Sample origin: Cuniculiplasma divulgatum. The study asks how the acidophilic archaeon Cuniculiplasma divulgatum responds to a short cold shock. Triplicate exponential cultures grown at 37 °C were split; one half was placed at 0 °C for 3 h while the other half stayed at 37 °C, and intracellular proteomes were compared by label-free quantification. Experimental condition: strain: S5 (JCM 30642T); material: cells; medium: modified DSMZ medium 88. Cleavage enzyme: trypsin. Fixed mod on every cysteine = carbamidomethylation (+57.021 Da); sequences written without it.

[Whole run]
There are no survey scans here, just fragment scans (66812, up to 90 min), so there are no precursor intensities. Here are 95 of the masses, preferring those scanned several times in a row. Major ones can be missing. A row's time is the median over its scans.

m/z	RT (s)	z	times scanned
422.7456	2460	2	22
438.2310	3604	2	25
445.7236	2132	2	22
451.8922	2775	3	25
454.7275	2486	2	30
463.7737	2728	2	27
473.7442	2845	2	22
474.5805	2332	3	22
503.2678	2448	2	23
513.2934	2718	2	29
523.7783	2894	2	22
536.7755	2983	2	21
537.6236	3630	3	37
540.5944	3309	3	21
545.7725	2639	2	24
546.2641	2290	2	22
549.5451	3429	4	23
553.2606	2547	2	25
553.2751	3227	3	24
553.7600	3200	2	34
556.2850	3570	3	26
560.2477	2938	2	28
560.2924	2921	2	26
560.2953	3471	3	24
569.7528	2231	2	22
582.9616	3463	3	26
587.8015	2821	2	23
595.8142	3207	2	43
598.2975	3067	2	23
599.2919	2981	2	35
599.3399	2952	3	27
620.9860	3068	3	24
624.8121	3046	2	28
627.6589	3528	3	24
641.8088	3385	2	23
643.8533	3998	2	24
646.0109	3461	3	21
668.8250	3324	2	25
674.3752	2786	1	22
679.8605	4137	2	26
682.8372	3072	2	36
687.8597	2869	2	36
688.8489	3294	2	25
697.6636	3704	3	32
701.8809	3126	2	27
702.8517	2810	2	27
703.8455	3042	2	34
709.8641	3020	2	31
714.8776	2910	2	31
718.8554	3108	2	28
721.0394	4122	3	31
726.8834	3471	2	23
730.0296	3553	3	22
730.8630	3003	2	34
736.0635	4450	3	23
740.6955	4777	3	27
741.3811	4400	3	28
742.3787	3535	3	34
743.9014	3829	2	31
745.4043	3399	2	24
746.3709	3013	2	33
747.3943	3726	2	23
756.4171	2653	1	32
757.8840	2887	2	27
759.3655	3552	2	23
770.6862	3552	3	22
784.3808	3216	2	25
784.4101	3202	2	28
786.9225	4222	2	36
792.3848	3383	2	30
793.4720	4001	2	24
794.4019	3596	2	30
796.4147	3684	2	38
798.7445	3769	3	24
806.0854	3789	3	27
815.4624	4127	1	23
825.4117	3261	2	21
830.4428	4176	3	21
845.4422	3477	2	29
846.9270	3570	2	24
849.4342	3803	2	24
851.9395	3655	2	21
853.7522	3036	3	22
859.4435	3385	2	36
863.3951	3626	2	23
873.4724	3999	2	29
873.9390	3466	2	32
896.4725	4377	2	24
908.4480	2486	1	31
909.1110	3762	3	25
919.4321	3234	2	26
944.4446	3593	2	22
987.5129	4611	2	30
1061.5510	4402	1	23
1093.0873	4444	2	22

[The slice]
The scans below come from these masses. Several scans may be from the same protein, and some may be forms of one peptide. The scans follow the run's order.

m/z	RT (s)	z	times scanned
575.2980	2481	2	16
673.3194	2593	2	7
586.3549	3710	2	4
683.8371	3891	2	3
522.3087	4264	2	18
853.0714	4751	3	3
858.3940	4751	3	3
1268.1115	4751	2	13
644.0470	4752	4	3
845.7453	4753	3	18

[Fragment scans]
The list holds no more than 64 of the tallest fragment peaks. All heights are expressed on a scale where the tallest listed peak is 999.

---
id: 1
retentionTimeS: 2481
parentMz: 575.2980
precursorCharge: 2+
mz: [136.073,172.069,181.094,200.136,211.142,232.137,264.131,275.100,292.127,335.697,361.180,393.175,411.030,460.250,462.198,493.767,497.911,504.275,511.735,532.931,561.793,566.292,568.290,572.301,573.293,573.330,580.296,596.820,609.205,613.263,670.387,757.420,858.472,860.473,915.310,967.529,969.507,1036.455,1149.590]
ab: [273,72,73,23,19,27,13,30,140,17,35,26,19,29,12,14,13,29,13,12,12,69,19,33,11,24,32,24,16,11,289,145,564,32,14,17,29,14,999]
Best candidate: YQTSPLVEGR, confident, 99%
Peaks accounted for:
  136.073 immonium Y
  211.142 int. PL
  232.137 y2
  264.131 a2
  275.100 b2-NH3
  292.127 b2
  335.697 y6++
  361.180 y3
  393.175 b3
  460.250 y4
  462.198 b4-H2O
  493.767 y9++
  566.292 precursor-H2O++
  573.330 y5
  670.387 y6
  757.420 y7
  858.472 y8
  969.507 y9-NH3
  1149.590 precursor

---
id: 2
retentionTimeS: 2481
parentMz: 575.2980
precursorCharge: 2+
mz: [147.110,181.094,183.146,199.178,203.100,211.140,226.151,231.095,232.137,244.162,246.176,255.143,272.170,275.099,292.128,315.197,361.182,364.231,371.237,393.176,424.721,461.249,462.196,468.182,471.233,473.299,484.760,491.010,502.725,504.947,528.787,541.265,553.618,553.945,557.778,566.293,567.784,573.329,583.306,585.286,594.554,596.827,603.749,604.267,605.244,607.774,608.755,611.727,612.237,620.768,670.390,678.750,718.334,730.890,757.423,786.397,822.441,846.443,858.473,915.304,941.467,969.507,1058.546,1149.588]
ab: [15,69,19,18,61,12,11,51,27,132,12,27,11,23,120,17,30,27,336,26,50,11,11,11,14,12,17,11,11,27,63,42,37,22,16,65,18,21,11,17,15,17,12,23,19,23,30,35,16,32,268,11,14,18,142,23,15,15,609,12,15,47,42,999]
Same precursor as scan 1 and at about the same time. Shared peaks include that scan's b2, b3, y2, y3, y5, y6, y7 and y8.
Best candidate: YQTSPLVEGR, confident, 99%
Peaks accounted for:
  232.137 y2
  275.099 b2-NH3
  292.128 b2
  361.182 y3
  393.176 b3
  462.196 b4-H2O
  484.760 y9-H2O++
  566.293 precursor-H2O++
  573.329 y5
  670.390 y6
  757.423 y7
  858.473 y8
  969.507 y9-NH3
  1149.588 precursor

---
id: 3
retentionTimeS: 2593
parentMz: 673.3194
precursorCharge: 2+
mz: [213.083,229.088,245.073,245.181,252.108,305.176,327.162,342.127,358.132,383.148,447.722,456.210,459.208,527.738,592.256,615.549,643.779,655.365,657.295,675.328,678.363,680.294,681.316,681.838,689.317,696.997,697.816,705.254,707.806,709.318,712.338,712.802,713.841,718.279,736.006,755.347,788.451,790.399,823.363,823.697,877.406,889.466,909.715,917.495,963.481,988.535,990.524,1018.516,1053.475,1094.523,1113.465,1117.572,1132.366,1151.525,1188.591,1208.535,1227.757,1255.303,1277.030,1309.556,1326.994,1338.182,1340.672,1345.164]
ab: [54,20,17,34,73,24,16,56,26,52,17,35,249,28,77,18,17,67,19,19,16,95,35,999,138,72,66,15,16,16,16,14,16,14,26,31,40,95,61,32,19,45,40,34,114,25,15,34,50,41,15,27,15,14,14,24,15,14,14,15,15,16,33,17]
Best candidate: NHMPDQSFIEK, possible, 60%
Peaks accounted for:
  252.108 b2
  383.148 b3
  963.481 y8
  1094.523 y9

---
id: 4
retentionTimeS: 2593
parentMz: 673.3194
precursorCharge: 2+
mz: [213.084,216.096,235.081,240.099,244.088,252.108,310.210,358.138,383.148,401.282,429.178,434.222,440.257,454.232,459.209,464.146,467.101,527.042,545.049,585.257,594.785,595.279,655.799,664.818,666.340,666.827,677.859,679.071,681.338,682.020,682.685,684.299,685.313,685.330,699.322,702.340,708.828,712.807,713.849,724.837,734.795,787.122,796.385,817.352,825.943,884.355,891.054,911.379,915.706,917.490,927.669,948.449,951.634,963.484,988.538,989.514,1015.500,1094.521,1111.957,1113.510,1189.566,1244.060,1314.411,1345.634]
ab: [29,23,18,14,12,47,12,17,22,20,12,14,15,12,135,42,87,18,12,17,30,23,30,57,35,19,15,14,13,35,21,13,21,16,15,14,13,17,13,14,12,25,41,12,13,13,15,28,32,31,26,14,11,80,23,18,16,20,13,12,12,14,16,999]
Best candidate: NHMPDQSFIEK, possible, 60%
Peaks accounted for:
  235.081 b2-NH3
  252.108 b2
  383.148 b3
  963.484 y8
  1094.521 y9

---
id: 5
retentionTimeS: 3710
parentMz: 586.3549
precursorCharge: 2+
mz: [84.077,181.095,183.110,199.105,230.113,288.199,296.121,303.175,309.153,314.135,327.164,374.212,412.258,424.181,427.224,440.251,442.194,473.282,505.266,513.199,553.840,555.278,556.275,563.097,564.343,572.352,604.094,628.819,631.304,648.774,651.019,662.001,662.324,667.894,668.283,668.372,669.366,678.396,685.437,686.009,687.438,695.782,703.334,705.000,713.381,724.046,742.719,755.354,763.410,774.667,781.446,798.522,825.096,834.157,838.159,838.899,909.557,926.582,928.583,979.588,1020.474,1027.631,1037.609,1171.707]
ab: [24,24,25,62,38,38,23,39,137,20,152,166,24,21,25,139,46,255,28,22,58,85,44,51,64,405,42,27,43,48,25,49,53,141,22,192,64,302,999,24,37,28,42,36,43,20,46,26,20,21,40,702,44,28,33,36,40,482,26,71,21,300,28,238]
Best candidate: KDLVSILDIR, possible, 60%
Peaks accounted for:
  288.199 y2
  928.583 y8
  979.588 b9-H2O
  1171.707 precursor

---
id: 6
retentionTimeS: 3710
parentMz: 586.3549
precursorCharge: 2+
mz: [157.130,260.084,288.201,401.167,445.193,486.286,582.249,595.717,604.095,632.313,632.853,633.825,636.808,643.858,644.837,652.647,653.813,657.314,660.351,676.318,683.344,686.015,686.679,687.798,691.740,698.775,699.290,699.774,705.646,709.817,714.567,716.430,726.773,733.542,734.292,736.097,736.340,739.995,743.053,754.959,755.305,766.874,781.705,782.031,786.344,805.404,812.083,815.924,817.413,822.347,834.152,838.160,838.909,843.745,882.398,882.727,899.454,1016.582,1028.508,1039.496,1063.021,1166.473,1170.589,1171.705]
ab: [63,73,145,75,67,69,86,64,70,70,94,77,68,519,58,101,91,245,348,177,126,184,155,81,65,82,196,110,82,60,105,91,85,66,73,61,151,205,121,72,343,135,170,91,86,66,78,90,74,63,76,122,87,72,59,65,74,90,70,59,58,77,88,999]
Best candidate: KDLVSILDIR, possible, 60%
Peaks accounted for:
  288.201 y2
  716.430 y6
  1171.705 precursor

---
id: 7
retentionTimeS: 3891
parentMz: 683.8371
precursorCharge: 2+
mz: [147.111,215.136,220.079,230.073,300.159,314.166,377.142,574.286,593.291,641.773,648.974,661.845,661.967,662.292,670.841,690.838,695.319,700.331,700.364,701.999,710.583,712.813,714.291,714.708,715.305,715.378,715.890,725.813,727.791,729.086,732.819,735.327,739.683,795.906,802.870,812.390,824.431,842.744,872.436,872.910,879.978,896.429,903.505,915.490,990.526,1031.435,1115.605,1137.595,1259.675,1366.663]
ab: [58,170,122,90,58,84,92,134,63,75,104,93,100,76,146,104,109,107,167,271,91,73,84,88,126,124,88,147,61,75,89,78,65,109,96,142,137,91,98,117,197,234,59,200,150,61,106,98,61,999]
Best candidate: NDFSEIVNMGLK, probable, 90%
Peaks accounted for:
  147.111 y1
  230.073 b2
  377.142 b3
  903.505 y8
  990.526 y9
  1137.595 y10
  1366.663 precursor

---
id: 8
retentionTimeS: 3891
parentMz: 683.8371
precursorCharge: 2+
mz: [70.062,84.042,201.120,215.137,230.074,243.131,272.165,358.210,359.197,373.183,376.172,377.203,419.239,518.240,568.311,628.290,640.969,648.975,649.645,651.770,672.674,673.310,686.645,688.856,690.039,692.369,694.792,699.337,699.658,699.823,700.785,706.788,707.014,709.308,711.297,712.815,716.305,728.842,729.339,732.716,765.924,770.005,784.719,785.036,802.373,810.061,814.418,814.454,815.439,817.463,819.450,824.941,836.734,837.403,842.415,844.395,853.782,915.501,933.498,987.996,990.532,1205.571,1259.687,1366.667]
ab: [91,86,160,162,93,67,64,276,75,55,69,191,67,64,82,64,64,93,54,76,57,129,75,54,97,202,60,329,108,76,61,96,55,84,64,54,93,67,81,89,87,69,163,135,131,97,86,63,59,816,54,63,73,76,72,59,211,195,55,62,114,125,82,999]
Best candidate: NDFSEIVNMGLK, possible, 60%
Peaks accounted for:
  230.074 b2
  990.532 y9
  1366.667 precursor

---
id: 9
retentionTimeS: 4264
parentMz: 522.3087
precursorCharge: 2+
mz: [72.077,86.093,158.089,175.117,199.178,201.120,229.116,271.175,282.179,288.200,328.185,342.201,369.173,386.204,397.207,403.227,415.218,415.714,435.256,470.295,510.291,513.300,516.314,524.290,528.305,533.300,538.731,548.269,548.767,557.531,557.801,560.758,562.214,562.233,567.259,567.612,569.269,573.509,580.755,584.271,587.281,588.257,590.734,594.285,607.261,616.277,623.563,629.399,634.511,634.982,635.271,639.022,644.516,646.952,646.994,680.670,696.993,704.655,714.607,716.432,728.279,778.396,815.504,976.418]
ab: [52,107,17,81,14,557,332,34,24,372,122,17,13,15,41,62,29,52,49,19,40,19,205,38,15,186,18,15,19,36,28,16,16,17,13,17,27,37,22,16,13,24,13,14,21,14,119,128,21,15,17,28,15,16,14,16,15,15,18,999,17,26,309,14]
Best candidate: DLVSILDIR, confident, 99%
Peaks accounted for:
  175.117 y1
  201.120 a2
  229.116 b2
  271.175 y2-NH3
  288.200 y2
  328.185 b3
  342.201 int. ILD
  386.204 y3-NH3
  397.207 b4-H2O
  403.227 y3
  415.218 b4
  510.291 b5-H2O
  513.300 precursor-H2O++
  516.314 y4
  528.305 b5
  629.399 y5
  716.432 y6
  815.504 y7

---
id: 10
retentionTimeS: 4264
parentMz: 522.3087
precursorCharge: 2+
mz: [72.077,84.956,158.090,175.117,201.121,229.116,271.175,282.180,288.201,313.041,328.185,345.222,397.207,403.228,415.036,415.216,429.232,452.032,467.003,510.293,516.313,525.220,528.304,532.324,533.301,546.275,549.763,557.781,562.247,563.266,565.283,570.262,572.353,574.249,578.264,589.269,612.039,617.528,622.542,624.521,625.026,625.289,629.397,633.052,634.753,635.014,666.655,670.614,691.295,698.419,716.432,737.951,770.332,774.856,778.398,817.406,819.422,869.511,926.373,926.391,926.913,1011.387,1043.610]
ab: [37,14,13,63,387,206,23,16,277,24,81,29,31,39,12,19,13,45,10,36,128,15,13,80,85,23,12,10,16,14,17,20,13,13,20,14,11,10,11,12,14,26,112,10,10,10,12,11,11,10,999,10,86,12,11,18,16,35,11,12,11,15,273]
The same precursor as scan 9 and at about the same time. Recurring here: scan 9's b4, b5, y1, y2, y3, y4, y5 and y6.
Best candidate: DLVSILDIR, confident, 99%
Peaks accounted for:
  158.090 y1-NH3
  175.117 y1
  201.121 a2
  229.116 b2
  271.175 y2-NH3
  288.201 y2
  328.185 b3
  397.207 b4-H2O
  403.228 y3
  415.216 b4
  429.232 int. SILD
  510.293 b5-H2O
  516.313 y4
  528.304 b5
  629.397 y5
  698.419 y6-H2O
  716.432 y6
  869.511 b8
  1043.610 precursor

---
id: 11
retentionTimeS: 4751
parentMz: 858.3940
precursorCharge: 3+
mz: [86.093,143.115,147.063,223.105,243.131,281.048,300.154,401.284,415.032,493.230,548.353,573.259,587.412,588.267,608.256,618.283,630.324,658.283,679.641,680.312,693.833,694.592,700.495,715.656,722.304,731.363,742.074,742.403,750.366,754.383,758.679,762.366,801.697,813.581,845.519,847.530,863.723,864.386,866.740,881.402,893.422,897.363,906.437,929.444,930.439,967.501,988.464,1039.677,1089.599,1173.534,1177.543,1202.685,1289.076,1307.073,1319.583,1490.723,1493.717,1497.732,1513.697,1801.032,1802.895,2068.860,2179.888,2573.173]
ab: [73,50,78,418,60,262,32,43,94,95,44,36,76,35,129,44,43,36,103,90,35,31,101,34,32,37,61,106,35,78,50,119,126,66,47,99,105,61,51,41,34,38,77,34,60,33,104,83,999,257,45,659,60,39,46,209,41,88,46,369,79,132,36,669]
Best candidate: unknown

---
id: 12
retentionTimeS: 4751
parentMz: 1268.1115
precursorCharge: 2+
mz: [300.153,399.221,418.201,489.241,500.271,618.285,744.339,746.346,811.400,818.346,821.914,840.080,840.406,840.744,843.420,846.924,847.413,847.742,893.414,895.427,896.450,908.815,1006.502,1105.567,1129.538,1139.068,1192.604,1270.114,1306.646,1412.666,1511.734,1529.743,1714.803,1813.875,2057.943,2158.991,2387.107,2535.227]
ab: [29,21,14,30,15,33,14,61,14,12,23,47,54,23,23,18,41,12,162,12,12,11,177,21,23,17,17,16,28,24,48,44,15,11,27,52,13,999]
Best candidate: GLEVTDEVADSINSVIFQEAENR, confident, 99%
Peaks accounted for:
  300.153 b3
  399.221 b4
  418.201 y3
  489.241 y4
  500.271 b5
  618.285 y5
  744.339 b7
  746.346 y6
  811.400 y14++
  843.420 b8
  846.924 y15++
  893.414 y7
  896.450 y16++
  1006.502 y8
  1105.567 y9
  1192.604 y10
  1306.646 y11
  1412.666 b14-H2O
  1511.734 b15-H2O
  1529.743 b15
  2535.227 precursor

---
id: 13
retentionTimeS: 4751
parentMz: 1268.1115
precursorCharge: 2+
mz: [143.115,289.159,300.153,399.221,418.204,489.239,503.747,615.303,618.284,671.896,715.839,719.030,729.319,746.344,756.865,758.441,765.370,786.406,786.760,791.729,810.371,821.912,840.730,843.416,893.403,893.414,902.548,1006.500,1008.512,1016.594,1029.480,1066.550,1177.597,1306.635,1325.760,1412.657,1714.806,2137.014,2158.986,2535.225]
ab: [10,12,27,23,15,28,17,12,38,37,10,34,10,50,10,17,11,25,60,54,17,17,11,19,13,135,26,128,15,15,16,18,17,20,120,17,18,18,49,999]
The same precursor as scan 12 and at about the same time. Recurring here: that scan's b8, y3, y4, y5, y6, y7, y8 and y11.
Best candidate: GLEVTDEVADSINSVIFQEAENR, confident, 99%
Peaks accounted for:
  143.115 a2
  289.159 y2
  300.153 b3
  399.221 b4
  418.204 y3
  489.239 y4
  615.303 b6
  618.284 y5
  729.319 y6-NH3
  746.344 y6
  843.416 b8
  893.414 y7
  1006.500 y8
  1029.480 b10
  1306.635 y11
  1412.657 b14-H2O
  2137.014 y19
  2535.225 precursor

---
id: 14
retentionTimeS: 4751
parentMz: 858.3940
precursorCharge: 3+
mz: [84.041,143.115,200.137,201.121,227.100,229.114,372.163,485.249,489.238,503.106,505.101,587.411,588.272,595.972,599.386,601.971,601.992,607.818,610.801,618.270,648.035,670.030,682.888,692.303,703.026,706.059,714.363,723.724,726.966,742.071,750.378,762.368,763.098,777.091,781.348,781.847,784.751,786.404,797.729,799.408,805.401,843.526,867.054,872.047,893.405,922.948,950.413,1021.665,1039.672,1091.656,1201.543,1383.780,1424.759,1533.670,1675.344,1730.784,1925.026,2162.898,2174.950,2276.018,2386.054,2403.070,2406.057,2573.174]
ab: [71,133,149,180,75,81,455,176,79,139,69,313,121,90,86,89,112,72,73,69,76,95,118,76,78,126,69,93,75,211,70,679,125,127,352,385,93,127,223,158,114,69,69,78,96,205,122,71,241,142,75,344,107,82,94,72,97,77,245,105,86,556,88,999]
Best candidate: unidentified

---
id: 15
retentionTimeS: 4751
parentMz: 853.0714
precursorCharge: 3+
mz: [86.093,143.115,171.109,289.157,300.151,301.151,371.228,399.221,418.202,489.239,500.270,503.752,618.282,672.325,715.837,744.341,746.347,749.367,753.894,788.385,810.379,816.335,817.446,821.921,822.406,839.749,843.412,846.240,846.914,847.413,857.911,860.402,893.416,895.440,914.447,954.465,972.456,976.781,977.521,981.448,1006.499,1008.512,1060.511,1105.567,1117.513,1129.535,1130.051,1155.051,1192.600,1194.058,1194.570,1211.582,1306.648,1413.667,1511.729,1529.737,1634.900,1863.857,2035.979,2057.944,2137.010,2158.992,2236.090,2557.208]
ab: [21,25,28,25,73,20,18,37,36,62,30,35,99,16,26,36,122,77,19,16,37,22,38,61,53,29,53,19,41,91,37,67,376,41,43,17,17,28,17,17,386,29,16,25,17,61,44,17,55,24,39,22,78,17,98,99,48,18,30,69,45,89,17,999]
Compared with scan 12, the neutral mass is about 21.98 Da heavier. Shared peaks include that scan's y4, y5, y6, y7, y8, y9, y10 and y11. Shifted by that mass, divided by the ion's charge: that scan's y15++ to 857.911.
Best candidate: GLEVTDEVADSINSVIFQEAENR, carrying a sodium ion in place of a proton (+21.982 Da) at an undetermined site, probable, 90%
Peaks accounted for:
  143.115 a2
  171.109 b2
  289.157 y2
  300.151 b3
  301.151 int. NSV
  371.228 a4
  399.221 b4
  418.202 y3
  489.239 y4
  500.270 b5
  503.752 y8++
  618.282 y5
  744.341 b7
  746.347 y6
  753.894 y13++
  843.412 b8
  847.413 precursor-NH3+++
  857.911 y15++
  893.416 y7
  914.447 b9
  1006.499 y8
  1105.567 y9
  1129.535 y20++
  1192.600 y10
  1194.058 y21++
  1306.648 y11
  2057.944 y18
  2158.992 y19
  2557.208 precursor

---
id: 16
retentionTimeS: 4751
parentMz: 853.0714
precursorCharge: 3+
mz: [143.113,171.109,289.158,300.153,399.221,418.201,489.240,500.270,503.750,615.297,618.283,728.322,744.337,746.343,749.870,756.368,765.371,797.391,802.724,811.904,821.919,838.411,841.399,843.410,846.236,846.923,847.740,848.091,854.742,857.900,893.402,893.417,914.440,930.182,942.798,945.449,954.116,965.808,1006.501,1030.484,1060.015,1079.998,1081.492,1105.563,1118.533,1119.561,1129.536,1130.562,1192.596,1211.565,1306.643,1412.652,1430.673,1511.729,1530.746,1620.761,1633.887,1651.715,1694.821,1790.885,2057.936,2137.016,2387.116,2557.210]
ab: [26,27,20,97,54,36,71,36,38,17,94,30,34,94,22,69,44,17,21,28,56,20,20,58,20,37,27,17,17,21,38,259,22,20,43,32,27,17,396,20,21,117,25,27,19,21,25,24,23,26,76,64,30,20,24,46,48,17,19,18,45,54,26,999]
Same precursor as scan 15 and at about the same time. The peaks in common include that scan's y8, y8++, y9, y10, y11, y15++, y18 and y20++.
Best candidate: GLEVTDEVADSINSVIFQEAENR with a sodium ion in place of a proton (+21.982 Da) (unlocalised), probable, 90%
Peaks accounted for:
  289.158 y2
  300.153 b3
  399.221 b4
  418.201 y3
  489.240 y4
  500.270 b5
  503.750 y8++
  615.297 b6
  618.283 y5
  728.322 y6-H2O
  744.337 b7
  746.343 y6
  843.410 b8
  857.900 y15++
  893.417 y7
  914.440 b9
  1006.501 y8
  1079.998 y19++
  1105.563 y9
  1129.536 y20++
  1192.596 y10
  1306.643 y11
  2057.936 y18
  2387.116 y21
  2557.210 precursor

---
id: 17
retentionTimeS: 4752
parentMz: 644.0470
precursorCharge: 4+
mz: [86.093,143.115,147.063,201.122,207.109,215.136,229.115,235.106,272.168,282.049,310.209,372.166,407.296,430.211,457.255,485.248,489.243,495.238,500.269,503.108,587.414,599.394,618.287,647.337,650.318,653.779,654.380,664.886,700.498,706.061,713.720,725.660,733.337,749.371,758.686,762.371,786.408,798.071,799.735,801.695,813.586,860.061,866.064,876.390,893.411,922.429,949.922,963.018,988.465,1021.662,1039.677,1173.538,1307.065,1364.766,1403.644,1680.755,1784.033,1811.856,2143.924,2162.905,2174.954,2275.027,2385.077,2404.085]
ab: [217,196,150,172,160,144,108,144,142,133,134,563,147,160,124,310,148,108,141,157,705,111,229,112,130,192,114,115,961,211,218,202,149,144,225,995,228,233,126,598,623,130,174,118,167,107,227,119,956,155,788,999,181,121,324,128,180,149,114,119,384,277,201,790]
Best candidate: GLEVTDEVADSINSVIFQEAENR with a calcium ion in place of two protons (+37.947 Da); the site is not settled, possible, 40%
Peaks accounted for:
  86.093 immonium L/I
  489.243 y4
  495.238 y8-NH3++
  500.269 b5
  618.287 y5
  876.390 y7-NH3
  893.411 y7
  988.465 y8-H2O
  1680.755 b16
  1811.856 y16-H2O
  2174.954 y19
  2385.077 y21-H2O

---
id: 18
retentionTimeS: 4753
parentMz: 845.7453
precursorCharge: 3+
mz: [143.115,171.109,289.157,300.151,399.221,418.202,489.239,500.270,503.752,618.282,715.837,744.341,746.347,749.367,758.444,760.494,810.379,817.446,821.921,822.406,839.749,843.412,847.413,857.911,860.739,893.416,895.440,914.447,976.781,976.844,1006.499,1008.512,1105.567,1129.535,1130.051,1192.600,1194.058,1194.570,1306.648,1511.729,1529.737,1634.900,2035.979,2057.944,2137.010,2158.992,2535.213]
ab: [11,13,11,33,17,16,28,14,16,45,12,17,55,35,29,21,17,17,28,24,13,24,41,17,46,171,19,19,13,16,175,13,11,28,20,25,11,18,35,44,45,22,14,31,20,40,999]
Same neutral mass as scan 12, in a different charge state and at about the same time. Recurring here: that scan's y4, y5, y6, y7, y8, y9, y10 and y11.
Best candidate: GLEVTDEVADSINSVIFQEAENR, confident, 99%
Peaks accounted for:
  143.115 a2
  171.109 b2
  289.157 y2
  300.151 b3
  399.221 b4
  418.202 y3
  489.239 y4
  500.270 b5
  503.752 y8++
  618.282 y5
  744.341 b7
  746.347 y6
  839.749 precursor-H2O+++
  843.412 b8
  893.416 y7
  914.447 b9
  1006.499 y8
  1105.567 y9
  1192.600 y10
  1306.648 y11
  1511.729 b15-H2O
  1529.737 b15
  2035.979 y18
  2137.010 y19
  2535.213 precursor

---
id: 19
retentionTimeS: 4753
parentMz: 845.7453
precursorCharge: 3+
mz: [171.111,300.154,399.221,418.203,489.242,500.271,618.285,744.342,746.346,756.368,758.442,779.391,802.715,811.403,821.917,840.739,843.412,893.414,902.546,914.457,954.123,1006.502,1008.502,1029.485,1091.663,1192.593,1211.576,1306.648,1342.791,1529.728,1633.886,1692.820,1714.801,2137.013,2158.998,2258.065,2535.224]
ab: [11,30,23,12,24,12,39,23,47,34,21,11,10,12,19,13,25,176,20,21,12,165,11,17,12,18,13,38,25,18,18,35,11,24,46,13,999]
Same precursor as scan 18 and at about the same time. Recurring here: scan 18's y4, y5, y6, y7, y8, y10, y11 and y19.
Best candidate: GLEVTDEVADSINSVIFQEAENR, confident, 99%
Peaks accounted for:
  171.111 b2
  300.154 b3
  399.221 b4
  418.203 y3
  489.242 y4
  500.271 b5
  618.285 y5
  744.342 b7
  746.346 y6
  811.403 y14++
  843.412 b8
  893.414 y7
  914.457 b9
  1006.502 y8
  1029.485 b10
  1192.593 y10
  1211.576 b12-H2O
  1306.648 y11
  1529.728 b15
  1692.820 y15
  2137.013 y19
  2535.224 precursor

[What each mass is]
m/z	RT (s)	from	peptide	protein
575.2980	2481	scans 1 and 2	YQTSPLVEGR	Ornithine carbamoyltransferase (A0A1N5VER8)
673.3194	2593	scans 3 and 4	NHMPDQSFIEK (uncertain)	Ornithine carbamoyltransferase (A0A1N5VER8), if the peptide is right
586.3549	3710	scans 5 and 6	KDLVSILDIR (uncertain)	Ornithine carbamoyltransferase (A0A1N5VER8), if the peptide is right
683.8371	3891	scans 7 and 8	NDFSEIVNMGLK	Ornithine carbamoyltransferase (A0A1N5VER8)
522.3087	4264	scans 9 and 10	DLVSILDIR	Ornithine carbamoyltransferase (A0A1N5VER8)
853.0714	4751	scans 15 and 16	GLEVTDEVADSINSVIFQEAENR, carrying a sodium ion in place of a proton (+21.982 Da) at an undetermined site	Ornithine carbamoyltransferase (A0A1N5VER8)
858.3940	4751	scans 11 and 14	unknown	-
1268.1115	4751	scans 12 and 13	GLEVTDEVADSINSVIFQEAENR	Ornithine carbamoyltransferase (A0A1N5VER8)
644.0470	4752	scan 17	GLEVTDEVADSINSVIFQEAENR with a calcium ion in place of two protons (+37.947 Da) (unlocalised) (only a guess)	Ornithine carbamoyltransferase (A0A1N5VER8), if the peptide is right
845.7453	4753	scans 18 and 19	GLEVTDEVADSINSVIFQEAENR	Ornithine carbamoyltransferase (A0A1N5VER8)

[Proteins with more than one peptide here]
- Scans 1, 2, 7, 9, 10, 12, 13, 15, 16, 18 and 19: 4 peptides of Ornithine carbamoyltransferase (CPM_1356, A0A1N5VER8). These scans cover residues 5-25, 31-40 and 269-291 of its 305 residues. Scans 3, 4, 5, 6, 8 and 17 may belong here too.